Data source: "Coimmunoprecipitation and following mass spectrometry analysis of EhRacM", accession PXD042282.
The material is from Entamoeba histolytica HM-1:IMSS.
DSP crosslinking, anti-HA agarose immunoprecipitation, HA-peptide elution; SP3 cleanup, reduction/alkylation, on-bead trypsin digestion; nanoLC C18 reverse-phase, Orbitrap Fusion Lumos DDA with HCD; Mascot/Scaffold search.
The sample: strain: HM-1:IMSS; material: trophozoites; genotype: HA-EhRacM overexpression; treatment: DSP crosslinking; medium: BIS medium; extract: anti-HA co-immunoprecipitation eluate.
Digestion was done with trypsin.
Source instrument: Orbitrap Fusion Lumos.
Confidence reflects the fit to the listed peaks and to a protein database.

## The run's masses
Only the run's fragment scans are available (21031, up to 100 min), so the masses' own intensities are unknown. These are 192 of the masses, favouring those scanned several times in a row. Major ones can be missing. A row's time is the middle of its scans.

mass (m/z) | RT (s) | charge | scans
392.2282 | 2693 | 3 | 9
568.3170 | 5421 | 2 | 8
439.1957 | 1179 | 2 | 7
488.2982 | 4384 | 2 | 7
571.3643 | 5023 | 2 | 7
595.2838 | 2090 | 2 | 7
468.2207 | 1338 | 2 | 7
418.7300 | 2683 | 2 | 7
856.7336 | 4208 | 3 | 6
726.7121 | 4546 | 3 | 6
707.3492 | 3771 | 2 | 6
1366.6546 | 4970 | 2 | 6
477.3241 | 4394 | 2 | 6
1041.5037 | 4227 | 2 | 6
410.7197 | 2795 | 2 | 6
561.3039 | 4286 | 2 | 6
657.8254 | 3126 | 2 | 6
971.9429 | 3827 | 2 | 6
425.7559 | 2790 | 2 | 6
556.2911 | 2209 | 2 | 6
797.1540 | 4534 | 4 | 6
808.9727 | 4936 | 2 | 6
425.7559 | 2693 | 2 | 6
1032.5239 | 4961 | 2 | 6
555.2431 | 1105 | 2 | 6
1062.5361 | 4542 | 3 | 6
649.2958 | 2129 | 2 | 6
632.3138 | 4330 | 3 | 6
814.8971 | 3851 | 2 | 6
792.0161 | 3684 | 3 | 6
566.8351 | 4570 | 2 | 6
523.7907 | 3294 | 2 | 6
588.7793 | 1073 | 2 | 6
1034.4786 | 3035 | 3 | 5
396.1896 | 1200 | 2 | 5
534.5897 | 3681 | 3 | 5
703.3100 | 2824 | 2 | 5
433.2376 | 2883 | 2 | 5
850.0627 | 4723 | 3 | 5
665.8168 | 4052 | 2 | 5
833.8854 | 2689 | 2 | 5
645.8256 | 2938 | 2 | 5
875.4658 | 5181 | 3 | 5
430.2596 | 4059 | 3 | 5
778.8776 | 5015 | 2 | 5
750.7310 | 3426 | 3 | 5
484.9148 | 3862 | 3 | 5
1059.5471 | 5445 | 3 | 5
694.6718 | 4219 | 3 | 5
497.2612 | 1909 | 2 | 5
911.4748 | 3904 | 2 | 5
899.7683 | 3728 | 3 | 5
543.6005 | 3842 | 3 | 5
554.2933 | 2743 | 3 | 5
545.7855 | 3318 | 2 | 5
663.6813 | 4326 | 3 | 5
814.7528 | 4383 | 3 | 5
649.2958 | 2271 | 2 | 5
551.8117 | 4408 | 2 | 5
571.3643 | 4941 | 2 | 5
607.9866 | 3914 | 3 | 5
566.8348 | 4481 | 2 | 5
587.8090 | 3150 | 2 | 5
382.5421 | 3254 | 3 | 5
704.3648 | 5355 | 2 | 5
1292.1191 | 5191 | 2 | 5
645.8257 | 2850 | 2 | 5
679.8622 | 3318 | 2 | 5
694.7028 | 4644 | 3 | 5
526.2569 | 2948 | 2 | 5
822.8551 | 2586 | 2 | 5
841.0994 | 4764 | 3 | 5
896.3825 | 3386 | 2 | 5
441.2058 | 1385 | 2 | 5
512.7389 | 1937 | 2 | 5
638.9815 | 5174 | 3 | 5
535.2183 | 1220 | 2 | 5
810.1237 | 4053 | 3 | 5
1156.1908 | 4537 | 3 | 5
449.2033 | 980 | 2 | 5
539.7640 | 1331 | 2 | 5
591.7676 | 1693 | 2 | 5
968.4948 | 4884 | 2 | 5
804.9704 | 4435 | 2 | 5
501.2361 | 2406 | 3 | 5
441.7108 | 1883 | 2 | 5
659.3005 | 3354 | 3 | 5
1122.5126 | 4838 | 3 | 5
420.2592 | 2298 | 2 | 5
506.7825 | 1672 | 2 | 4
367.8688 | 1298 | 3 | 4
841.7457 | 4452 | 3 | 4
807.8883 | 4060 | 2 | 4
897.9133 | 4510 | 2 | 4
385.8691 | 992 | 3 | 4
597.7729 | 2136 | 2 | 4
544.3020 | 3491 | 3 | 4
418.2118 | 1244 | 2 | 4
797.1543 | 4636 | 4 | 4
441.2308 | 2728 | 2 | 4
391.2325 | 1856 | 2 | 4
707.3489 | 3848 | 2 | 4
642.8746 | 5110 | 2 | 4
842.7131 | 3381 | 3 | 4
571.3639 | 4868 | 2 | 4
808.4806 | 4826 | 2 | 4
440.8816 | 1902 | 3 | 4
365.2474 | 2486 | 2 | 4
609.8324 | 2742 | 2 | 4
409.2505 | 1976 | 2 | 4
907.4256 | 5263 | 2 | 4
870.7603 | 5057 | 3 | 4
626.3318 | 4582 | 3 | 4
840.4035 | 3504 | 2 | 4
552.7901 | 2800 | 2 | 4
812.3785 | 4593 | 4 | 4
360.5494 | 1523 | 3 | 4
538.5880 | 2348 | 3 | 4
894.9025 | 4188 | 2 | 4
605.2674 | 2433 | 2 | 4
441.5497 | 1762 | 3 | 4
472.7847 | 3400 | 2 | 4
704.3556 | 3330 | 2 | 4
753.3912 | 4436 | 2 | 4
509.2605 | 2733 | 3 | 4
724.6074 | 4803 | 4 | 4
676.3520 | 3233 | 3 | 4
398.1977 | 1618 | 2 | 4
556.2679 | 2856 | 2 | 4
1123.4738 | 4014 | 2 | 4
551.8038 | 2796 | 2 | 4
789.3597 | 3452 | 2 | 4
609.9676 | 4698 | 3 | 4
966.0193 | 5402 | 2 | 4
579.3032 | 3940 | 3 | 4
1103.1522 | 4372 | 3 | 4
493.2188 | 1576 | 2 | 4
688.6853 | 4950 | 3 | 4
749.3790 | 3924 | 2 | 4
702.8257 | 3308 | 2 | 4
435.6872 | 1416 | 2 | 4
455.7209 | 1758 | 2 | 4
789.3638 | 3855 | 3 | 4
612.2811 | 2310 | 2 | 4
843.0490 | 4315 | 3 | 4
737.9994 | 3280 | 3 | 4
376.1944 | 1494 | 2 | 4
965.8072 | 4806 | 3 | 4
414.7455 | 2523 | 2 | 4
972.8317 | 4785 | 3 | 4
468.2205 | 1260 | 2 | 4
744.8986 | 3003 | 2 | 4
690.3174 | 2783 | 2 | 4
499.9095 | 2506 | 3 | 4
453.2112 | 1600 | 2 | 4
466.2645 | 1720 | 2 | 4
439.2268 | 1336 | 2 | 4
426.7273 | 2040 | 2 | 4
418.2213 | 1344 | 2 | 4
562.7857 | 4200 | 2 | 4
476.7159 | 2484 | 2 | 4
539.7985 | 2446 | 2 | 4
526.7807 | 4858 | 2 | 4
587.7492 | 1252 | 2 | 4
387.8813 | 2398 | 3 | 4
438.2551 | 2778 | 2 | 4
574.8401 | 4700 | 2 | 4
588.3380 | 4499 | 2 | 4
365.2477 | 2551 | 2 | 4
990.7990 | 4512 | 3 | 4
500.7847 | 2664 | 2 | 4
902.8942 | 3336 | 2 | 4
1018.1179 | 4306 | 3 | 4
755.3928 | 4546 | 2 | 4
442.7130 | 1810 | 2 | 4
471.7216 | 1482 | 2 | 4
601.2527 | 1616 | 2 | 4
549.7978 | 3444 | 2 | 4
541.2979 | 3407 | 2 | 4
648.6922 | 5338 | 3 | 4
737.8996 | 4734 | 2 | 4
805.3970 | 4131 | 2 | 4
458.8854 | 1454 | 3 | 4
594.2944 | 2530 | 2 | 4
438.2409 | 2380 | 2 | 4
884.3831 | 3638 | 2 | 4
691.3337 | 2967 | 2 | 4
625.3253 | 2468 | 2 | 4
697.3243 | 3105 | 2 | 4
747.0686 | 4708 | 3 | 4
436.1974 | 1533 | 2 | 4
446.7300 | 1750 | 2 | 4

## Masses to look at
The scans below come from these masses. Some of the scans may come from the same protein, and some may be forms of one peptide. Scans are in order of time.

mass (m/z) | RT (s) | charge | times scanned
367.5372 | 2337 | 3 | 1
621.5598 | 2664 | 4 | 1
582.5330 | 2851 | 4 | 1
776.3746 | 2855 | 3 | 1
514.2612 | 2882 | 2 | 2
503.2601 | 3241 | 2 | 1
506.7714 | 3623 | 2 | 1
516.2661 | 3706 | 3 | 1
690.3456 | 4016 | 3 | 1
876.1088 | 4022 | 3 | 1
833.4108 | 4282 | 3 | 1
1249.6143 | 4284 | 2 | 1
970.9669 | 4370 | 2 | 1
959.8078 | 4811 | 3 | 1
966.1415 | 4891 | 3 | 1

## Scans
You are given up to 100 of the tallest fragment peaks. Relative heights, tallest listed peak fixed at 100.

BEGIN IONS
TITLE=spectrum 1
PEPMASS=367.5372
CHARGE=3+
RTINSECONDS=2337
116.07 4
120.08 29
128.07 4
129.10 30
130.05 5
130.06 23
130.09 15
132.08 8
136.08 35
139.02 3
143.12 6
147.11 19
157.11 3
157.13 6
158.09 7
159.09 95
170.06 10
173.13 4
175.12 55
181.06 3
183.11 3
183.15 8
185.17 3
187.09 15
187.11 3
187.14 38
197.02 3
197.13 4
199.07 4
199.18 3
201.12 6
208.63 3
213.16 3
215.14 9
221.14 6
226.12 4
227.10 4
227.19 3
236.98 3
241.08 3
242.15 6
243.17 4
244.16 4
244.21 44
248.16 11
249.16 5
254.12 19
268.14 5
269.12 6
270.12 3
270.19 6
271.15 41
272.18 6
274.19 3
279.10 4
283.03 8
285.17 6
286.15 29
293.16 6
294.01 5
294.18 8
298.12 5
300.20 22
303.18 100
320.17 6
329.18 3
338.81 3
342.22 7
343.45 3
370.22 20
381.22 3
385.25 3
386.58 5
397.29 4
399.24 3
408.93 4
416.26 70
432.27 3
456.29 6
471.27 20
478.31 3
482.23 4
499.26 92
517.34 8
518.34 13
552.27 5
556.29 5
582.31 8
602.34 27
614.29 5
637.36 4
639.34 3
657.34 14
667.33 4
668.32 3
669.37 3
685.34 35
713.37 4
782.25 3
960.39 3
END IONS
Putative IDs:
1) NRVEWIQR, 99%
From: RNA helicase (EHI_093900, C4LYI1)
Fragment annotation: y1 +R at 175.12, y2 +Q at 303.18, y3 +I at 416.26, y3++ at 208.63, y4 +W at 602.34, b2 +NR at 271.15, b3 +V at 370.22, b4 +E at 499.26, b5 +W at 685.34, y1-H2O at 157.11, y1-NH3 at 158.09, y2-H2O at 285.17, y2-NH3 at 286.15, y3-NH3 at 399.24, y4-NH3++ at 293.16, y5-H2O at 713.37, b2-NH3 at 254.12, b4-NH3 at 482.23, b5-H2O at 667.33, b5-NH3 at 668.32, a3 at 342.22, a4 at 471.27, a5 at 657.34, internal IQ at 242.15, imm. W at 159.09

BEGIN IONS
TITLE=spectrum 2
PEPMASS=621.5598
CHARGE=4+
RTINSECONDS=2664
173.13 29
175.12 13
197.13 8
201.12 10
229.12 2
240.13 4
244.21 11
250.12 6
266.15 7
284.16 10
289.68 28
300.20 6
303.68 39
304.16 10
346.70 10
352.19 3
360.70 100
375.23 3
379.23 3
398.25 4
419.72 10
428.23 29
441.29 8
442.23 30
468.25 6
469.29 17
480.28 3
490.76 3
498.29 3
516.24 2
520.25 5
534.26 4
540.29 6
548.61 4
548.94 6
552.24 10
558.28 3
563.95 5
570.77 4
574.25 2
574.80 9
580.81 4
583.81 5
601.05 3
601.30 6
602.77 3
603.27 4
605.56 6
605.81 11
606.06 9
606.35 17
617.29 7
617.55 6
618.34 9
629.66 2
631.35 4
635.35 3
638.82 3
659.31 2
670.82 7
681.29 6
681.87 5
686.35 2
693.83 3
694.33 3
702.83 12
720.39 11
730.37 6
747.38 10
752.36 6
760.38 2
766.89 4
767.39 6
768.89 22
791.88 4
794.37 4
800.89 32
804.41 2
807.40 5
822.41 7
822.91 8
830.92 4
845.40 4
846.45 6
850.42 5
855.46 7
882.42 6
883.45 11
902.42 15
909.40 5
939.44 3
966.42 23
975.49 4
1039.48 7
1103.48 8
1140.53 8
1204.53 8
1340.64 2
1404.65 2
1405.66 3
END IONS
Putative IDs:
1) RLQAHNYPVSITHGDLTM[Oxidation]EER, 98%
From: RNA helicase (EHI_093900, C4LYI1)
Fragment annotation: y1 +R at 175.12, y2 +E at 304.16, y5 +TM[Oxidation]E at 681.29, y6 +L at 794.37, y7 +D at 909.40, y8 +G at 966.42, y9 +H at 1103.48, y9++ at 552.24, y10 +T at 1204.53, y10++ at 602.77, y11++ +I at 659.31, y12 +S at 1404.65, y12++ at 702.83, y13++ +V at 752.36, y14++ +P at 800.89, y14+++ at 534.26, y15++ +Y at 882.42, y16++ +N at 939.44, b3 +RLQ at 398.25, b4 +A at 469.29, b5 +H at 606.35, b5++ at 303.68, b6 +N at 720.39, b6++ at 360.70, b7 +Y at 883.45, b7++ at 442.23, b8++ +P at 490.76, b9++ +V at 540.29, b10++ +S at 583.81, b15+++ at 563.95, y4-CH4SO at 516.24, y6-CH4SO at 730.37, y7-CH4SO at 845.40, y8-CH4SO at 902.42, y9-CH4SO at 1039.48, y9-CH4SO++ at 520.25, y10-CH4SO at 1140.53, y10-CH4SO++ at 570.77, y12-CH4SO at 1340.64, y12-CH4SO++ at 670.82, y12-H2O++ at 693.83, y14-CH4SO++ at 768.89, y14-H2O++ at 791.88, y15-CH4SO++ at 850.42, b6-NH3++ at 352.19, b10-H2O++ at 574.80, b11-H2O++ at 631.35, b12-H2O++ at 681.87, a4 at 441.29, a7 at 855.46, p-CH4SO++++ at 605.56, internal SI-CO at 173.13, internal PV at 197.13, internal SI at 201.12, internal DL at 229.12, internal PVS-H2O at 266.15, internal PVS at 284.16, internal PVSIT at 498.29, internal PVSITH at 635.35, y10++ isotope at 603.27, p-CH4SO++++ isotope at 605.81, p-CH4SO++++ 2nd isotope at 606.06, y12-H2O++ isotope at 694.33, y12 isotope at 1405.66

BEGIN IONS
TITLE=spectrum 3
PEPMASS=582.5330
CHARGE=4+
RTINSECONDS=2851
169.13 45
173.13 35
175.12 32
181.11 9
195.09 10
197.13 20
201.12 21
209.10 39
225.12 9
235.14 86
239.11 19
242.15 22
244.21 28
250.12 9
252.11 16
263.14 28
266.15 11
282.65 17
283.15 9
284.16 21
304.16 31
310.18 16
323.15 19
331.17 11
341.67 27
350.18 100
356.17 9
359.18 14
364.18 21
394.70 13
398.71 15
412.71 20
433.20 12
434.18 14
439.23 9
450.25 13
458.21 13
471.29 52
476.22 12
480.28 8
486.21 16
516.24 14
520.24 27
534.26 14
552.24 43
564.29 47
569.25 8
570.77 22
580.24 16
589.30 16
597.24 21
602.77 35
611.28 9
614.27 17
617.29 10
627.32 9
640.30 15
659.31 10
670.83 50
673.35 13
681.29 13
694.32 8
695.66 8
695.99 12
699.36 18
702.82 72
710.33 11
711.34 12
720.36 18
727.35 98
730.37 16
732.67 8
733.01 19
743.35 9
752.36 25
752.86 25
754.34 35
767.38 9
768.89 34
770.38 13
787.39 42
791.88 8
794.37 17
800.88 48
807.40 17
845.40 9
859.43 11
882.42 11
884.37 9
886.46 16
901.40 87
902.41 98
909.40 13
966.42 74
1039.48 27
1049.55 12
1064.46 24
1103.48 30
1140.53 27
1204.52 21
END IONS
Relative to scan 2, the neutral mass is about 156.11 Da lighter. Recurring here: scan 2's y10, y10++, y11++, y12++, y13++, y14++, y14+++ and y15++. Moved by the same mass, divided by the ion's charge: scan 2's b5 to 450.25 (b4 here), b6 to 564.29 (b5 here), b6++ to 282.65 (b5++ here), b7 to 727.35 (b6 here), b7++ to 364.18 (b6++ here).
Putative IDs:
1) LQAHNYPVSITHGDLTM[Oxidation]EER, 99%
From: RNA helicase (EHI_093900, C4LYI1)
Fragment annotation: y1 +R at 175.12, y2 +E at 304.16, y3 +E at 433.20, y4 +M[Oxidation] at 580.24, y5 +T at 681.29, y6 +L at 794.37, y7 +D at 909.40, y8 +G at 966.42, y9 +H at 1103.48, y9++ at 552.24, y10 +T at 1204.52, y10++ at 602.77, y11++ +I at 659.31, y12++ +S at 702.82, y13++ +V at 752.36, y14++ +P at 800.88, y14+++ at 534.26, y15++ +Y at 882.42, y18+++ +AHN at 695.99, b2 +LQ at 242.15, b4 +AH at 450.25, b5 +N at 564.29, b5++ at 282.65, b6 +Y at 727.35, b6++ at 364.18, b7++ +P at 412.71, b14++ at 767.38, y4-CH4SO at 516.24, y5-CH4SO at 617.29, y6-CH4SO at 730.37, y7-CH4SO at 845.40, y8-CH4SO at 902.41, y9-CH4SO at 1039.48, y9-CH4SO++ at 520.24, y10-CH4SO at 1140.53, y10-CH4SO++ at 570.77, y12-CH4SO++ at 670.83, y13-CH4SO++ at 720.36, y13-H2O++ at 743.35, y14-CH4SO++ at 768.89, y14-H2O++ at 791.88, b2-NH3 at 225.12, b6-NH3 at 710.33, a6 at 699.36, internal PVS-H2O at 266.15, internal PVS at 284.16, internal AHN at 323.15, internal SITH at 439.23, internal AHNY at 486.21, y13++ isotope at 752.86

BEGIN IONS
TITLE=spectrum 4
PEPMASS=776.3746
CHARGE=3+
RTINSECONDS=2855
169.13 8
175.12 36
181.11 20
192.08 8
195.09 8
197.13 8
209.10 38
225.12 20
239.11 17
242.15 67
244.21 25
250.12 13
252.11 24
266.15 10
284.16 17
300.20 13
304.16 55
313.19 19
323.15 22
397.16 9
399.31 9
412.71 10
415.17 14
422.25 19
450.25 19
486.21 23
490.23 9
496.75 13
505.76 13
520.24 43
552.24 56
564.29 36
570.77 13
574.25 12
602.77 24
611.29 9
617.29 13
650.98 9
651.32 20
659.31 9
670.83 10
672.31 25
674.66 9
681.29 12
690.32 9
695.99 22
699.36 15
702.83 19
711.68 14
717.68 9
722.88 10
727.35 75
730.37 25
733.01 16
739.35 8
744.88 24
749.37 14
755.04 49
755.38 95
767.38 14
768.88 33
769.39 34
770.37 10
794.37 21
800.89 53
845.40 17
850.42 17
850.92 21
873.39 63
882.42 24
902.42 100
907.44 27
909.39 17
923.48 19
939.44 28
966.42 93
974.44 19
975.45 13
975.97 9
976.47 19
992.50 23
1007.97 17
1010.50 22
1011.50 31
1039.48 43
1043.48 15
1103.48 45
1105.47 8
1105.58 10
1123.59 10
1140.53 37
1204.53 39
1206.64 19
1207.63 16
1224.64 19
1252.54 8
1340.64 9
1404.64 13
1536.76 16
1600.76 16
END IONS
Same neutral mass as scan 3, at another charge and at about the same time. Shared peaks include that scan's y9++, y10, y10++, y11++, y12++, y14++, y15++ and y18+++.
Putative IDs:
1) LQAHNYPVSITHGDLTM[Oxidation]EER, 99%
From: RNA helicase (EHI_093900, C4LYI1)
Fragment annotation: y1 +R at 175.12, y2 +E at 304.16, y5 +TM[Oxidation]E at 681.29, y6 +L at 794.37, y7 +D at 909.39, y8 +G at 966.42, y9 +H at 1103.48, y9++ at 552.24, y10 +T at 1204.53, y10++ at 602.77, y11++ +I at 659.31, y12 +S at 1404.64, y12++ at 702.83, y14 +PV at 1600.76, y14++ at 800.89, y15++ +Y at 882.42, y16++ +N at 939.44, y17++ +H at 1007.97, y17+++ at 672.31, y18++ +A at 1043.48, y18+++ at 695.99, b2 +LQ at 242.15, b3 +A at 313.19, b4 +H at 450.25, b5 +N at 564.29, b6 +Y at 727.35, b7++ +P at 412.71, b8 +V at 923.48, b9 +S at 1010.50, b9++ at 505.76, b10 +I at 1123.59, b11 +T at 1224.64, b14++ +HGD at 767.38, y5-CH4SO at 617.29, y6-CH4SO at 730.37, y7-CH4SO at 845.40, y8-CH4SO at 902.42, y9-CH4SO at 1039.48, y9-CH4SO++ at 520.24, y10-CH4SO at 1140.53, y10-CH4SO++ at 570.77, y12-CH4SO at 1340.64, y12-CH4SO++ at 670.83, y14-CH4SO at 1536.76, y14-CH4SO++ at 768.88, y15-CH4SO++ at 850.42, y16-CH4SO++ at 907.44, y17-CH4SO++ at 975.97, b2-NH3 at 225.12, b9-H2O at 992.50, b9-H2O++ at 496.75, b10-H2O at 1105.58, a4 at 422.25, a6 at 699.36, p-CH4SO+++ at 755.04, p-H2O+++ at 770.37, internal PV-CO at 169.13, internal AH-CO at 181.11, internal HG at 195.09, internal PV at 197.13, internal AH at 209.10, internal TH at 239.11, internal HN at 252.11, internal PVS-H2O at 266.15, internal PVS at 284.16, internal AHN at 323.15, internal HNY at 415.17, internal AHNY at 486.21, p-CH4SO+++ isotope at 755.38, y14-CH4SO++ isotope at 769.39, y15-CH4SO++ isotope at 850.92, y17-CH4SO++ isotope at 976.47

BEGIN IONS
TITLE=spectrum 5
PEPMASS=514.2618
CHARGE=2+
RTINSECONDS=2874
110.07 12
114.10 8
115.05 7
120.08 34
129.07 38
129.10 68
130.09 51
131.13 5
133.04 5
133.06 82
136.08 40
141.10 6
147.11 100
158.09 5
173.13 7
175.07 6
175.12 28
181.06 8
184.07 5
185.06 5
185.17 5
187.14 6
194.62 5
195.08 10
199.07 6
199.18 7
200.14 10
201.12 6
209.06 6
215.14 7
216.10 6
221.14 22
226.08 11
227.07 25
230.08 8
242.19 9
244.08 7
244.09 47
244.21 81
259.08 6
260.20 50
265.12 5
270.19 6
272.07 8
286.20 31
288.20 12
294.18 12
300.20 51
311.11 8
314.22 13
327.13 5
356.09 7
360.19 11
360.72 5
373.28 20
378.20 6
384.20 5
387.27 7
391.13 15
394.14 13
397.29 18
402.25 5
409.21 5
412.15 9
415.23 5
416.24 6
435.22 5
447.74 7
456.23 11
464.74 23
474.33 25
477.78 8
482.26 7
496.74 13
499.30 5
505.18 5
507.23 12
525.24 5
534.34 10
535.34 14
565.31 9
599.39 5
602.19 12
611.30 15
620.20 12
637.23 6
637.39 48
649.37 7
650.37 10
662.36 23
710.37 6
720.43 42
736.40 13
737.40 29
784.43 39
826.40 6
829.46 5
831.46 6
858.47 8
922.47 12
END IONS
Putative IDs:
1) DQM[Oxidation]YTILK, 99%
From: RNA helicase (EHI_093900, C4LYI1)
Fragment annotation: y1 +K at 147.11, y2 +L at 260.20, y3 +I at 373.28, y4 +T at 474.33, y5 +Y at 637.39, y6 +M[Oxidation] at 784.43, b2 +DQ at 244.09, b3 +M[Oxidation] at 391.13, y1-H2O at 129.10, y1-NH3 at 130.09, y2-H2O at 242.19, y6-CH4SO at 720.43, y6-NH3++ at 384.20, y7-H2O++ at 447.74, b2-H2O at 226.08, b2-NH3 at 227.07, b3-CH4SO at 327.13, b5-H2O at 637.23, a2 at 216.10, p-CH4SO++ at 482.26, internal YTI-H2O at 360.19, internal YTI at 378.20, internal M[Oxidation]YT-H2O at 394.14, internal M[Oxidation]YT at 412.15, internal M[Oxidation]YTI at 525.24, imm. Y at 136.08
Probably co-isolated: EC[Carbamidomethyl]SDFVIR/2 at m/z 513.24, with y1 at 175.12, y2 at 288.20, y3 at 387.27, y4 at 534.34, y5 at 649.37, y6 at 736.40

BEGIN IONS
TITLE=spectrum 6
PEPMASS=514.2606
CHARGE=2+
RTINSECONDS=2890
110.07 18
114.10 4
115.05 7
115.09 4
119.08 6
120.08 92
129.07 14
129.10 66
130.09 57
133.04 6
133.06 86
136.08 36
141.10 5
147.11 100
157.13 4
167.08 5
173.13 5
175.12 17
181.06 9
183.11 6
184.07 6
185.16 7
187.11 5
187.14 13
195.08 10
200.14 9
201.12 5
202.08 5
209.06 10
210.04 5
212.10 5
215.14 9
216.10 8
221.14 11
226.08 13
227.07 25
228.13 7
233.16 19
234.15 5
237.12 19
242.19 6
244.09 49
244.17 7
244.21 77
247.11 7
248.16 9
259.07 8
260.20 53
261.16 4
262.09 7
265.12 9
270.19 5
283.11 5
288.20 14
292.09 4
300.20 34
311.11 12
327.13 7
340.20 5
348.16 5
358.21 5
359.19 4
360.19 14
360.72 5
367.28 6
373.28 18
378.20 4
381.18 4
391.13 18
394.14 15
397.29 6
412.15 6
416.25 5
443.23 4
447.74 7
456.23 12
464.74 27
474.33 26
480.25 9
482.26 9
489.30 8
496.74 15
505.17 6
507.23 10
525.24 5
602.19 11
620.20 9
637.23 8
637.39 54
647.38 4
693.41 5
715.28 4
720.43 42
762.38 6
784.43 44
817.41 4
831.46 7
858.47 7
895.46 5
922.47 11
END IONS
Same precursor as scan 5 and at about the same time. Recurring here: scan 5's b2, b3, y1, y2, y3, y4, y5 and y6.
Putative IDs:
1) DQM[Oxidation]YTILK, 99%
From: RNA helicase (EHI_093900, C4LYI1)
Fragment annotation: y1 +K at 147.11, y2 +L at 260.20, y3 +I at 373.28, y4 +T at 474.33, y5 +Y at 637.39, y6 +M[Oxidation] at 784.43, b2 +DQ at 244.09, b3 +M[Oxidation] at 391.13, y1-H2O at 129.10, y1-NH3 at 130.09, y2-H2O at 242.19, y6-CH4SO at 720.43, y7-NH3 at 895.46, y7-H2O++ at 447.74, b2-H2O at 226.08, b2-NH3 at 227.07, b3-CH4SO at 327.13, b5-H2O at 637.23, b7-CH4SO at 817.41, a2 at 216.10, p-CH4SO++ at 482.26, internal YTI-H2O at 360.19, internal YTI at 378.20, internal M[Oxidation]YT-H2O at 394.14, internal M[Oxidation]YT at 412.15, internal M[Oxidation]YTI at 525.24, imm. Y at 136.08

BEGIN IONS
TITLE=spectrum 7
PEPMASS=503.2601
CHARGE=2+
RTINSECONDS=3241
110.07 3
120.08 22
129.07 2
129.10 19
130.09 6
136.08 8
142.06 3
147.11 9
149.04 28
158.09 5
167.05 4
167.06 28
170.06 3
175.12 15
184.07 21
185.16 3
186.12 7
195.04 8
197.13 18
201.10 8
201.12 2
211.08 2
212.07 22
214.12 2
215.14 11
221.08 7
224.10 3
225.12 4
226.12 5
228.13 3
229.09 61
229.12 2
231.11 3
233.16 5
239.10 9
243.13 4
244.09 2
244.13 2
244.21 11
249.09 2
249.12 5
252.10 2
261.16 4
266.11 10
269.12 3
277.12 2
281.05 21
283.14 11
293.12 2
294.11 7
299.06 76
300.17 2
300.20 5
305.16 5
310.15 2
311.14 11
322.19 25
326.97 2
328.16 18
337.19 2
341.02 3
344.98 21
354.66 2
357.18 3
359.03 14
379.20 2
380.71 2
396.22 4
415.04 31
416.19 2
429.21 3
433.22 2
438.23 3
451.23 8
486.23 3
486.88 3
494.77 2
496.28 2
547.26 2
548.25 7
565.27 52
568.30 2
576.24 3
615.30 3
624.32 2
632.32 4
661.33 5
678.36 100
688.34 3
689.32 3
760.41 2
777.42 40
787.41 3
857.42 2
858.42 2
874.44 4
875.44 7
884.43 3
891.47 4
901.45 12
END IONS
Putative IDs:
1) NNVLNEFR, 99%
From: RNA helicase (EHI_093900, C4LYI1)
Fragment annotation: y1 +R at 175.12, y2 +F at 322.19, y3 +E at 451.23, y4 +N at 565.27, y4++ at 283.14, y5 +L at 678.36, y6 +V at 777.42, y7 +N at 891.47, b2 +NN at 229.09, b3 +V at 328.16, y1-NH3 at 158.09, y2-NH3 at 305.16, y3-H2O at 433.22, y4-H2O at 547.26, y4-NH3 at 548.25, y5-NH3 at 661.33, y7-NH3 at 874.44, b2-H2O at 211.08, b2-NH3 at 212.07, b3-H2O at 310.15, b3-NH3 at 311.14, a2 at 201.10, a3 at 300.17, internal NV-CO at 186.12, internal NV at 214.12, internal LN at 228.13, internal NE at 244.09, internal EF-CO at 249.12, internal EF at 277.12, internal LNE at 357.18, imm. F at 120.08

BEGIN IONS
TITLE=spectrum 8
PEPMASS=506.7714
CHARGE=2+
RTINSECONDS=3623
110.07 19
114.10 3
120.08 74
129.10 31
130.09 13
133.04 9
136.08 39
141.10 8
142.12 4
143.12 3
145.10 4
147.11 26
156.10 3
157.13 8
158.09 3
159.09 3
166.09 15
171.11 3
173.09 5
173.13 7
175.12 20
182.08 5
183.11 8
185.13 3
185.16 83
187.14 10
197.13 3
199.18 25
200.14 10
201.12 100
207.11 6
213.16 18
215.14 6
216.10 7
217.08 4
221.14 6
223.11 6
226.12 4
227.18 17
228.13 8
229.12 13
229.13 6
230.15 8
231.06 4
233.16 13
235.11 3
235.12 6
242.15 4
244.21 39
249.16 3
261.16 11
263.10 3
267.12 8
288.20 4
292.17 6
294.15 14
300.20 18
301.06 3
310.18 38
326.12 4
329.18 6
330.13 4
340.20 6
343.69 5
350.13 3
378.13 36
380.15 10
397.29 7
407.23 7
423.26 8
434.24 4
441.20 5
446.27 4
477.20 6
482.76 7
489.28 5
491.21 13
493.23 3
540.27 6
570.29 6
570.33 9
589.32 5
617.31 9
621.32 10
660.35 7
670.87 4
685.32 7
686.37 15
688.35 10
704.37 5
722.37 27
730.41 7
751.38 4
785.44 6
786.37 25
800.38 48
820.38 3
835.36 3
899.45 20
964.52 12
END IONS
Putative IDs:
1) LVDDFIYK, 99%
From: Protein-S-isoprenylcysteine O-methyltransferase (EHI_006100, C4M2P4)
Fragment annotation: y1 +K at 147.11, y2 +Y at 310.18, y3 +I at 423.26, y4 +F at 570.33, y6 +DD at 800.38, y7 +V at 899.45, b2 +LV at 213.16, y1-H2O at 129.10, y1-NH3 at 130.09, y2-H2O at 292.17, a2 at 185.16, internal VDD at 330.13, internal DDF at 378.13, internal VDDF at 477.20, internal DDFI at 491.21, imm. F at 120.08, imm. Y at 136.08

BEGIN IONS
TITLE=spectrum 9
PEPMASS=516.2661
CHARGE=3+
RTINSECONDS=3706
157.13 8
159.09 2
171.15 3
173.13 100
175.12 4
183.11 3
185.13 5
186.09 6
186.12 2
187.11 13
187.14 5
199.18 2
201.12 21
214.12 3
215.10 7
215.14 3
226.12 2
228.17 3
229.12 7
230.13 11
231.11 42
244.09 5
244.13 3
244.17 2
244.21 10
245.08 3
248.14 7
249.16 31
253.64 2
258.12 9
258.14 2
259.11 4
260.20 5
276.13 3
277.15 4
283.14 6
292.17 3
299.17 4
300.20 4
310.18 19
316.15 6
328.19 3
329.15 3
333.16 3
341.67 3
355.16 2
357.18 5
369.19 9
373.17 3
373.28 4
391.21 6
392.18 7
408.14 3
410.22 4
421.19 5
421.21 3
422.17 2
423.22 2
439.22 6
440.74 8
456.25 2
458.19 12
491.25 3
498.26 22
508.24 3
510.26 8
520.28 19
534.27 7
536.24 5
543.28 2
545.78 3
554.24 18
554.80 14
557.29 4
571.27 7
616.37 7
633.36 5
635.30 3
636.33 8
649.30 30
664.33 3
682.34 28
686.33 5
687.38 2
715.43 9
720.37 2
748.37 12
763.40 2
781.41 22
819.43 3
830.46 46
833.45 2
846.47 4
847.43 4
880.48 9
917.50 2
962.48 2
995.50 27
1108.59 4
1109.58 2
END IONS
Putative IDs:
1) QFYIDVVKDEYK, 99%
From: RNA helicase (EHI_093900, C4LYI1)
Fragment annotation: y2 +YK at 310.18, y3 +E at 439.22, y4 +D at 554.24, y5 +K at 682.34, y5++ at 341.67, y6 +V at 781.41, y6++ at 391.21, y7 +V at 880.48, y7++ at 440.74, y8 +D at 995.50, y8++ at 498.26, y9 +I at 1108.59, y9++ at 554.80, y10++ +Y at 636.33, b2 +QF at 276.13, y2-H2O at 292.17, y4-H2O at 536.24, y5-H2O at 664.33, y5-NH3++ at 333.16, y6-H2O at 763.40, b2-H2O at 258.12, b2-NH3 at 259.11, b3-H2O at 421.19, b3-NH3 at 422.17, b4-H2O at 534.27, b5-H2O at 649.30, b6-H2O at 748.37, b7-H2O at 847.43, b9-H2O++ at 545.78, a2 at 248.14, p-H2O+++ at 510.26, internal IDV at 328.19, internal KDE-H2O at 355.16, internal KDE at 373.17, internal YID at 392.18, internal DEY at 408.14, internal YIDV at 491.25
Probably co-isolated: LANVIPFEK/2 at m/z 515.80, with b2 at 185.13, b3 at 299.17, y3 at 423.22, y4 at 520.28, y5 at 633.36, y7 at 846.47

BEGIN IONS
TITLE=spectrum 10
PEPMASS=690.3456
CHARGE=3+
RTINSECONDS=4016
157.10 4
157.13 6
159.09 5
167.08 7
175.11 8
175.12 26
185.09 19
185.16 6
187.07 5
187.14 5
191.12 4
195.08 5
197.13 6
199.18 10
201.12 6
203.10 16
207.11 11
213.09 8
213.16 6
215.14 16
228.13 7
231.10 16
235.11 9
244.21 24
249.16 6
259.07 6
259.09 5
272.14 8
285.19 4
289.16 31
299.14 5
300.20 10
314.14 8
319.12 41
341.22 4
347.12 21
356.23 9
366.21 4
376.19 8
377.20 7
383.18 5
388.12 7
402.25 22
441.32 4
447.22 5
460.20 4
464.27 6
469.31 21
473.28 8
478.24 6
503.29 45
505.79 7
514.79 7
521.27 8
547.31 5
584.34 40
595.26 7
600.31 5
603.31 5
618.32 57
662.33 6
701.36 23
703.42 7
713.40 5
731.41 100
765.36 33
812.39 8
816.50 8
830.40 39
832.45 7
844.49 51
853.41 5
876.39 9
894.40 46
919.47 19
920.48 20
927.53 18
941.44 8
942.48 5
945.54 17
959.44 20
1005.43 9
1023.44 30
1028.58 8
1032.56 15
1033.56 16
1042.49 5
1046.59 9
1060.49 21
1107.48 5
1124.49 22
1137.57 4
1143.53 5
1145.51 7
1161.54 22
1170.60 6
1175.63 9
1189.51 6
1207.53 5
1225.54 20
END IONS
Putative IDs:
1) KGVAIDFITTEEM[Oxidation]DTINR, 99%
From: RNA helicase (EHI_093900, C4LYI1)
Fragment annotation: y1 +R at 175.12, y2 +N at 289.16, y3 +I at 402.25, y4 +T at 503.29, y5 +D at 618.32, y6 +M[Oxidation] at 765.36, y6++ at 383.18, y7 +E at 894.40, y8 +E at 1023.44, y9 +T at 1124.49, y10 +T at 1225.54, b3 +KGV at 285.19, b4 +A at 356.23, b5 +I at 469.31, b6 +D at 584.34, b7 +F at 731.41, b7++ at 366.21, b8 +I at 844.49, b9 +T at 945.54, b9++ at 473.28, b10 +T at 1046.59, b11 +E at 1175.63, y2-NH3 at 272.14, y5-H2O at 600.31, y6-CH4SO at 701.36, y7-CH4SO at 830.40, y7-H2O at 876.39, y8-CH4SO at 959.44, y8-H2O at 1005.43, y9-CH4SO at 1060.49, y10-CH4SO at 1161.54, y10-H2O at 1207.53, b7-H2O at 713.40, b9-H2O at 927.53, b9-H2O++ at 464.27, b10-H2O at 1028.58, b10-H2O++ at 514.79, a5 at 441.32, a7 at 703.42, a8 at 816.50, internal GV at 157.10, internal TT-CO at 175.11, internal TT-H2O at 185.09, internal IT-CO at 187.14, internal IT-H2O at 197.13, internal TT at 203.10, internal TE-H2O at 213.09, internal IT at 215.14, internal IN at 228.13, internal TE at 231.10, internal EE at 259.09, internal GVAI at 341.22, internal IDF at 376.19, internal AIDF at 447.22

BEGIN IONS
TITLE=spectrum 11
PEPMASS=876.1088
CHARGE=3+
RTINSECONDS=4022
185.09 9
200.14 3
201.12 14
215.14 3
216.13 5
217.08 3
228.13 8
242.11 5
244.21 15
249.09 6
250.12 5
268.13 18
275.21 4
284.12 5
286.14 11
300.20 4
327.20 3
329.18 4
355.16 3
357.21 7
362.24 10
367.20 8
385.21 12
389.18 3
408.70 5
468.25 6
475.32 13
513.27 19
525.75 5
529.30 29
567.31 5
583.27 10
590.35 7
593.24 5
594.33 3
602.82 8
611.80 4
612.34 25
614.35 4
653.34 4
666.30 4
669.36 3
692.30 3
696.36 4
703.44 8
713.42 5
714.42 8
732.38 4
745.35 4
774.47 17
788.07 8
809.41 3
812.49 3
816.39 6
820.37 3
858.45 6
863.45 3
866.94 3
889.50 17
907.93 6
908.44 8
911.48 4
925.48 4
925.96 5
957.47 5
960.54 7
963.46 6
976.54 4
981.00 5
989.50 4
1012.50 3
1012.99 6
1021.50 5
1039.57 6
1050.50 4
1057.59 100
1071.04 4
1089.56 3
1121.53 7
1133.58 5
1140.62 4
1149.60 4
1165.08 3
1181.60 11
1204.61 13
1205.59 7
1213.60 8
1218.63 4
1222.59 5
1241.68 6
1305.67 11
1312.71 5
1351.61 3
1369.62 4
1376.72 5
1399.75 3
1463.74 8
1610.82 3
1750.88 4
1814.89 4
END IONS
Putative IDs:
1) SLPSTVQVGM[Oxidation]FSATM[Oxidation]PADALDISKK, 99%
From: RNA helicase (EHI_093900, C4LYI1)
Fragment annotation: y2 +KK at 275.21, y3 +S at 362.24, y4 +I at 475.32, y5 +D at 590.35, y6 +L at 703.44, y7 +A at 774.47, y8 +D at 889.50, y9 +A at 960.54, y10 +P at 1057.59, y10++ at 529.30, y11++ +M[Oxidation] at 602.82, y12 +T at 1305.67, y12++ at 653.34, y13 +A at 1376.72, y14 +S at 1463.74, y14++ at 732.38, y15 +F at 1610.82, y17 +GM[Oxidation] at 1814.89, y17++ at 907.93, y18++ +V at 957.47, y19++ +Q at 1021.50, y20++ +V at 1071.04, y22++ +ST at 1165.08, y23++ +P at 1213.60, y23+++ at 809.41, b2 +SL at 201.12, b4 +PS at 385.21, y10-H2O at 1039.57, y11-CH4SO at 1140.62, y12-CH4SO at 1241.68, y13-CH4SO at 1312.71, y14-CH4SO at 1399.75, y17-CH4SO at 1750.88, y18-CH4SO++ at 925.48, y19-CH4SO++ at 989.50, y19-H2O++ at 1012.50, y19-NH3++ at 1012.99, y23-CH4SO++ at 1181.60, b4-H2O at 367.20, b5-H2O at 468.25, b6-H2O at 567.31, b7-NH3 at 696.36, a4 at 357.21, internal PS at 185.09, internal VQ-CO at 200.14, internal SK at 216.13, internal VQ at 228.13, internal TM[Oxidation] at 249.09, internal PST-H2O at 268.13, internal PAD at 284.12, internal PST at 286.14, internal VQV at 327.20, internal TVQ at 329.18, internal PADA at 355.16, internal PSTVQ at 513.27, internal PADALD at 583.27, internal PSTVQV at 612.34, y17++ isotope at 908.44

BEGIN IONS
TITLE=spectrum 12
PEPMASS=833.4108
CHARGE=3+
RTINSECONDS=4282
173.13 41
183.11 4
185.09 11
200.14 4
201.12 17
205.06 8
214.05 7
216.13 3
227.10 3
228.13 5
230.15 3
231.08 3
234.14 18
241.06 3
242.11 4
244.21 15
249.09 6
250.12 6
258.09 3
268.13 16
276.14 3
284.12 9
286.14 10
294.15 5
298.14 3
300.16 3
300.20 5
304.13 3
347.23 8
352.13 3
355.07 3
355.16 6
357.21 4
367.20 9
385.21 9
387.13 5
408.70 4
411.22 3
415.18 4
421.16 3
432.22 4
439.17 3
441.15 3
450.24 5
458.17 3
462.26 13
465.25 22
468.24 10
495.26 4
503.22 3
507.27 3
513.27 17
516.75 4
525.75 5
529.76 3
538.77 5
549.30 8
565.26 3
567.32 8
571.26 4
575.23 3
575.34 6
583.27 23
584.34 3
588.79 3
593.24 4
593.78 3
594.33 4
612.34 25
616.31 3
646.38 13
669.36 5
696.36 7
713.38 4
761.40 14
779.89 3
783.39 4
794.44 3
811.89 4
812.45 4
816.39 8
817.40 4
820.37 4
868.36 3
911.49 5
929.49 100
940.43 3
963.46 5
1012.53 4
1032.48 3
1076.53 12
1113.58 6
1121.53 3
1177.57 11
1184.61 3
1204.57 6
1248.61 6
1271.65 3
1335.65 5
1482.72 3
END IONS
Compared with scan 11, the neutral mass is about 128.09 Da lighter. The peaks in common include that scan's b2 and b4. Moved by the same mass: that scan's y3 to 234.14 (y2 here), y4 to 347.23 (y3 here), y5 to 462.26 (y4 here), y6 to 575.34 (y5 here), y7 to 646.38 (y6 here).
Putative IDs:
1) SLPSTVQVGM[Oxidation]FSATM[Oxidation]PADALDISK, 99%
From: RNA helicase (EHI_093900, C4LYI1)
Fragment annotation: y2 +SK at 234.14, y3 +I at 347.23, y4 +D at 462.26, y5 +L at 575.34, y6 +A at 646.38, y7 +D at 761.40, y9 +PA at 929.49, y9++ at 465.25, y10 +M[Oxidation] at 1076.53, y10++ at 538.77, y11 +T at 1177.57, y12 +A at 1248.61, y13 +S at 1335.65, y14 +F at 1482.72, b2 +SL at 201.12, b4 +PS at 385.21, b7 +TVQ at 713.38, b8 +V at 812.45, y2-H2O at 216.13, y9-H2O at 911.49, y10-CH4SO at 1012.53, y10-H2O++ at 529.76, y11-CH4SO at 1113.58, y12-CH4SO at 1184.61, y13-CH4SO at 1271.65, b2-H2O at 183.11, b4-H2O at 367.20, b5-H2O at 468.24, b6-H2O at 567.32, b7-NH3 at 696.36, b8-H2O at 794.44, a2 at 173.13, a4 at 357.21, internal PS at 185.09, internal VQ-CO at 200.14, internal GM[Oxidation] at 205.06, internal VQ at 228.13, internal TM[Oxidation]-H2O at 231.08, internal TM[Oxidation] at 249.09, internal PST-H2O at 268.13, internal PAD at 284.12, internal PST at 286.14, internal DAL at 300.16, internal VGM[Oxidation] at 304.13, internal GM[Oxidation]F at 352.13, internal PADA at 355.16, internal DALD at 415.18, internal GM[Oxidation]FS at 439.17, internal PSTVQ at 513.27, internal PADALD at 583.27, internal PSTVQV at 612.34

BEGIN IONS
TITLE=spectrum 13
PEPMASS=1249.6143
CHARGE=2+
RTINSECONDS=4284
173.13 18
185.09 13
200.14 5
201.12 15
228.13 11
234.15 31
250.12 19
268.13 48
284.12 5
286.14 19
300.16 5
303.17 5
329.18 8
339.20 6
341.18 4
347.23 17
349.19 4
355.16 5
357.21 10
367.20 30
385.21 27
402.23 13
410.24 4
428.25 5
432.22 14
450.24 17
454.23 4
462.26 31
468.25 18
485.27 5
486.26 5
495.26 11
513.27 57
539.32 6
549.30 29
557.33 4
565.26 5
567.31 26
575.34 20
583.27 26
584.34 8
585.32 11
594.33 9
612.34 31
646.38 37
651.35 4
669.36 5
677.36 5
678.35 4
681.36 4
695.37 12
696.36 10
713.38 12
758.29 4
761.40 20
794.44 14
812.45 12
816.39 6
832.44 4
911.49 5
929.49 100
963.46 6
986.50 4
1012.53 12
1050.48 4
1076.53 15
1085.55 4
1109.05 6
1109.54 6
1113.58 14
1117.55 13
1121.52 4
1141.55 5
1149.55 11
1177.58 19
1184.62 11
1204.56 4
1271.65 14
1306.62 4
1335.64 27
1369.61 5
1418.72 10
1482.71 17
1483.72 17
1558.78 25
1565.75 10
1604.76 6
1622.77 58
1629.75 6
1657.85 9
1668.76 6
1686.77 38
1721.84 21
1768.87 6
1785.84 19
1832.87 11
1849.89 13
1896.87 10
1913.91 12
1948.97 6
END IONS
The same neutral mass as scan 12, in a different charge state and at about the same time. Shared peaks include scan 12's y5, y6, y7, y9, y10, y11, y13 and y14.
Putative IDs:
1) SLPSTVQVGM[Oxidation]FSATM[Oxidation]PADALDISK, 99%
From: RNA helicase (EHI_093900, C4LYI1)
Fragment annotation: y2 +SK at 234.15, y3 +I at 347.23, y4 +D at 462.26, y5 +L at 575.34, y6 +A at 646.38, y7 +D at 761.40, y8 +A at 832.44, y9 +P at 929.49, y10 +M[Oxidation] at 1076.53, y11 +T at 1177.58, y13 +SA at 1335.64, y14 +F at 1482.71, y15 +M[Oxidation] at 1629.75, y16 +G at 1686.77, y17 +V at 1785.84, y18 +Q at 1913.91, y22++ at 1149.55, b2 +SL at 201.12, b4 +PS at 385.21, b5 +T at 486.26, b6 +V at 585.32, b7 +Q at 713.38, b8 +V at 812.45, y5-H2O at 557.33, y9-H2O at 911.49, y10-CH4SO at 1012.53, y11-CH4SO at 1113.58, y12-CH4SO at 1184.62, y13-CH4SO at 1271.65, y14-CH4SO at 1418.72, y15-CH4SO at 1565.75, y16-CH4SO at 1622.77, y16-H2O at 1668.76, y17-CH4SO at 1721.84, y18-CH4SO at 1849.89, y18-NH3 at 1896.87, y19-CH4SO at 1948.97, y22-CH4SO++ at 1117.55, b4-H2O at 367.20, b5-H2O at 468.25, b6-H2O at 567.31, b7-H2O at 695.37, b7-NH3 at 696.36, b8-H2O at 794.44, a2 at 173.13, a4 at 357.21, internal PS at 185.09, internal VQ-CO at 200.14, internal VQ at 228.13, internal PST-H2O at 268.13, internal PAD at 284.12, internal PST at 286.14, internal DAL at 300.16, internal TVQ at 329.18, internal PADA at 355.16, internal TVQV at 428.25, internal PSTVQ at 513.27, internal PADALD at 583.27, internal PSTVQV at 612.34, y14 isotope at 1483.72

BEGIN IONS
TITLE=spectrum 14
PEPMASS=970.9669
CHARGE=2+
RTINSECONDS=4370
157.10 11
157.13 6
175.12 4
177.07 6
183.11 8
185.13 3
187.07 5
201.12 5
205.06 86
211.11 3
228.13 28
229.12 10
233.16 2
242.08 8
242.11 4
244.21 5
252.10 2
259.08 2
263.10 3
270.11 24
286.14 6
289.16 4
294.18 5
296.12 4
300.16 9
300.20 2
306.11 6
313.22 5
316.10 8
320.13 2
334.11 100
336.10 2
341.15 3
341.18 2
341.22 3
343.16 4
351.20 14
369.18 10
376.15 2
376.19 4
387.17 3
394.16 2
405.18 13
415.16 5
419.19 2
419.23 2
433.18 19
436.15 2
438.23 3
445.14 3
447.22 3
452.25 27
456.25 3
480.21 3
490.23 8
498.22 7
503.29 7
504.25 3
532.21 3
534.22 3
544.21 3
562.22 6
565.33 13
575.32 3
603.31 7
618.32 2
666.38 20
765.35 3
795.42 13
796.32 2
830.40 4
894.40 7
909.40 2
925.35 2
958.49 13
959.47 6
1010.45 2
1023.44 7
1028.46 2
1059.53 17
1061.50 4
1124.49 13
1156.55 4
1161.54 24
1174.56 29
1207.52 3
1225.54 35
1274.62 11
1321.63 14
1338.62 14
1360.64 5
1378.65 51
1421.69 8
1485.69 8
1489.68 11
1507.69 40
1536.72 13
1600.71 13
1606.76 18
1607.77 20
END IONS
Compared with scan 10, this peptide measures about 128.10 Da lighter. Recurring here: that scan's y2, y4, y5, y6, y7, y8, y9 and y10. Moved by the same mass: that scan's b3 to 157.10 (b2 here), b4 to 228.13 (b3 here), b5 to 341.22 (b4 here), b6 to 456.25 (b5 here), b7 to 603.31 (b6 here).
Putative IDs:
1) GVAIDFITTEEM[Oxidation]DTINR, 99%
From: RNA helicase (EHI_093900, C4LYI1)
Fragment annotation: y1 +R at 175.12, y2 +N at 289.16, y4 +TI at 503.29, y5 +D at 618.32, y6 +M[Oxidation] at 765.35, y7 +E at 894.40, y8 +E at 1023.44, y9 +T at 1124.49, y10 +T at 1225.54, y11 +I at 1338.62, y12 +F at 1485.69, y13 +D at 1600.71, b2 +GV at 157.10, b3 +A at 228.13, b4 +I at 341.22, b5 +D at 456.25, b6 +F at 603.31, y7-CH4SO at 830.40, y10-CH4SO at 1161.54, y10-H2O at 1207.52, y11-CH4SO at 1274.62, y12-CH4SO at 1421.69, y13-CH4SO at 1536.72, b5-H2O at 438.23, a4 at 313.22, a6 at 575.32
Probably co-isolated: M[Oxidation]GEVEGFDTYETLTGFK/2 at m/z 970.44, with b2 at 205.06, y2 at 294.18, b3 at 334.11, y3 at 351.20, b4 at 433.18, y4 at 452.25, b5 at 562.22, y5 at 565.33, y6 at 666.38, y7 at 795.42, y8 at 958.49, y9 at 1059.53, y10 at 1174.56, y11 at 1321.63, y12 at 1378.65, y13 at 1507.69, y14 at 1606.76

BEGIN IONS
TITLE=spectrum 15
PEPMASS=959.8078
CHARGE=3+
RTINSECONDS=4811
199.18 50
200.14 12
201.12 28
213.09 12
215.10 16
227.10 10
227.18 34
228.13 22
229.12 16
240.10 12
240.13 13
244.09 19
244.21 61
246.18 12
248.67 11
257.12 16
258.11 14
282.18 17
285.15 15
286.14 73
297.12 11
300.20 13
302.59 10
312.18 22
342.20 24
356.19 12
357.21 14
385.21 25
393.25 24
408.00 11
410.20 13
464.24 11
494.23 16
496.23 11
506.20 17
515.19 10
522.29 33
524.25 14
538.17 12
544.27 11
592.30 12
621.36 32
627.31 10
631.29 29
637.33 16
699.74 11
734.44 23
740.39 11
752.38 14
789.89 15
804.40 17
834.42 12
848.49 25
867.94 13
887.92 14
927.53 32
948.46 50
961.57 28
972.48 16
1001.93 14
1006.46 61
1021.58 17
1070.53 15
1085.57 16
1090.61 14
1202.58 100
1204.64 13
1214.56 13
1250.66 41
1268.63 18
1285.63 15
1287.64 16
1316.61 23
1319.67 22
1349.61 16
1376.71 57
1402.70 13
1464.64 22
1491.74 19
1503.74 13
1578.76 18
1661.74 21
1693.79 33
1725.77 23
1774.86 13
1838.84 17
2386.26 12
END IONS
Putative IDs:
1) GIDVQQVSLVINFDM[Oxidation]PVSDESYIHR, 90%
From: RNA helicase (EHI_093900, C4LYI1)
Fragment annotation: y2 +HR at 312.18, y6 at 804.40, y8 +SD at 1006.46, y10 +PV at 1202.58, y11 +M[Oxidation] at 1349.61, y12 +D at 1464.64, y14 +NF at 1725.77, y15 +I at 1838.84, b3 +GID at 286.14, b4 +V at 385.21, b7 +QQV at 740.39, y9-H2O++ at 544.27, y11-CH4SO at 1285.63, y22-H2O++ at 1287.64, b10-H2O at 1021.58, a4 at 357.21, internal VQQ at 356.19

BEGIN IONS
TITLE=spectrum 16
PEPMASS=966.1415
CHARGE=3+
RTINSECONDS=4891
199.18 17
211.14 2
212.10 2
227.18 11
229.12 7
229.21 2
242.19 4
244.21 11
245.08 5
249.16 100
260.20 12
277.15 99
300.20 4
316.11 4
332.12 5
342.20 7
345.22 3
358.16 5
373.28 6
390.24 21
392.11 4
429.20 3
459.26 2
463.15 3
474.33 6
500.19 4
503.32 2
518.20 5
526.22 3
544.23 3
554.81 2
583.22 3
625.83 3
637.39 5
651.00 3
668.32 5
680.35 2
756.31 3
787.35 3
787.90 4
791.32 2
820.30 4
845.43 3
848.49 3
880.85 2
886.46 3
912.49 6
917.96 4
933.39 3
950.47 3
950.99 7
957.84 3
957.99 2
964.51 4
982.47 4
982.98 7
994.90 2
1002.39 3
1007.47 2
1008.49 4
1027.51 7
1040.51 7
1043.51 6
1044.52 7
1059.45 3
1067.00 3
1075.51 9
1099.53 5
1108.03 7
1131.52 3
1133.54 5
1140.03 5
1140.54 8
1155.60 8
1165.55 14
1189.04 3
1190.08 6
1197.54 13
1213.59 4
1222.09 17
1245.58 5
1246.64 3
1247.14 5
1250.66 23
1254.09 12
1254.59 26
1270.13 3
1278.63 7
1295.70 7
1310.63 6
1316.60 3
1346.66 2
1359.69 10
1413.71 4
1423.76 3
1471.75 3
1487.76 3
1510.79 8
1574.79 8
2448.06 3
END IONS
Compared with scan 5, this peptide measures about 1868.89 Da heavier. Shared peaks include scan 5's y2, y3, y4 and y5.
Putative IDs:
1) YLILDEADEM[Oxidation]LSQGFKDQM[Oxidation]YTILK, 99%
From: RNA helicase (EHI_093900, C4LYI1)
Fragment annotation: y2 +LK at 260.20, y3 +I at 373.28, y4 +T at 474.33, y5 +Y at 637.39, y7 +QM[Oxidation] at 912.49, y8 +D at 1027.51, y9 +K at 1155.60, y11 +GF at 1359.69, y11++ at 680.35, y12 +Q at 1487.76, y13 +S at 1574.79, y13++ at 787.90, y15++ +M[Oxidation]L at 917.96, y16++ +E at 982.47, y18++ +AD at 1075.51, y19++ +E at 1140.03, y20++ +D at 1197.54, y21++ +L at 1254.09, y22++ +I at 1310.63, b2 +YL at 277.15, b3 +I at 390.24, b4 +L at 503.32, y2-H2O at 242.19, y7-CH4SO at 848.49, y11-CH4SO at 1295.70, y12-CH4SO at 1423.76, y13-CH4SO at 1510.79, y16-CH4SO++ at 950.47, y18-CH4SO++ at 1043.51, y18-NH3++ at 1067.00, y19-CH4SO++ at 1108.03, y19-NH3++ at 1131.52, y20-CH4SO++ at 1165.55, y20-NH3++ at 1189.04, y21-CH4SO++ at 1222.09, y21-NH3++ at 1245.58, y22-CH4SO++ at 1278.63, a2 at 249.16, internal LI-CO at 199.18, internal LI at 227.18, internal LD at 229.12, internal DE at 245.08, internal DEA at 316.11, internal ILD at 342.20, internal LDE at 358.16, internal DEM[Oxidation] at 392.11, internal LDEA at 429.20, internal ADEM[Oxidation] at 463.15, y16++ isotope at 982.98, y19++ isotope at 1140.54, y21++ isotope at 1254.59

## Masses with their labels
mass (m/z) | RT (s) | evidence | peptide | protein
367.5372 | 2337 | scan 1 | NRVEWIQR | RNA helicase (C4LYI1)
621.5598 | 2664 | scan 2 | RLQAHNYPVSITHGDLTM[Oxidation]EER | RNA helicase (C4LYI1)
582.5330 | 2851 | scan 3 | LQAHNYPVSITHGDLTM[Oxidation]EER | RNA helicase (C4LYI1)
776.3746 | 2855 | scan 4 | LQAHNYPVSITHGDLTM[Oxidation]EER | RNA helicase (C4LYI1)
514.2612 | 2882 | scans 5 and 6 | DQM[Oxidation]YTILK | RNA helicase (C4LYI1)
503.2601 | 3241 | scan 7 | NNVLNEFR | RNA helicase (C4LYI1)
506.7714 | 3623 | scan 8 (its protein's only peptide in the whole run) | LVDDFIYK | Protein-S-isoprenylcysteine O-methyltransferase (C4M2P4) (rests on one peptide)
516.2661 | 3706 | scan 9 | QFYIDVVKDEYK | RNA helicase (C4LYI1)
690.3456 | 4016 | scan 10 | KGVAIDFITTEEM[Oxidation]DTINR | RNA helicase (C4LYI1)
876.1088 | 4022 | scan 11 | SLPSTVQVGM[Oxidation]FSATM[Oxidation]PADALDISKK | RNA helicase (C4LYI1)
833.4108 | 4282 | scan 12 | SLPSTVQVGM[Oxidation]FSATM[Oxidation]PADALDISK | RNA helicase (C4LYI1)
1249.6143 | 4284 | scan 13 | SLPSTVQVGM[Oxidation]FSATM[Oxidation]PADALDISK | RNA helicase (C4LYI1)
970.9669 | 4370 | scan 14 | GVAIDFITTEEM[Oxidation]DTINR | RNA helicase (C4LYI1)
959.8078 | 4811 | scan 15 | GIDVQQVSLVINFDM[Oxidation]PVSDESYIHR | RNA helicase (C4LYI1)
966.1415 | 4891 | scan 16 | YLILDEADEM[Oxidation]LSQGFKDQM[Oxidation]YTILK | RNA helicase (C4LYI1)

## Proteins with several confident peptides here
- Scans 1, 2, 3, 4, 5, 6, 7, 9, 10, 11, 12, 13, 14, 15 and 16: 12 peptides of RNA helicase (EHI_093900, C4LYI1). These scans cover residues 163-211, 233-244, 268-304, 320-344 and 354-371 of its 391 residues.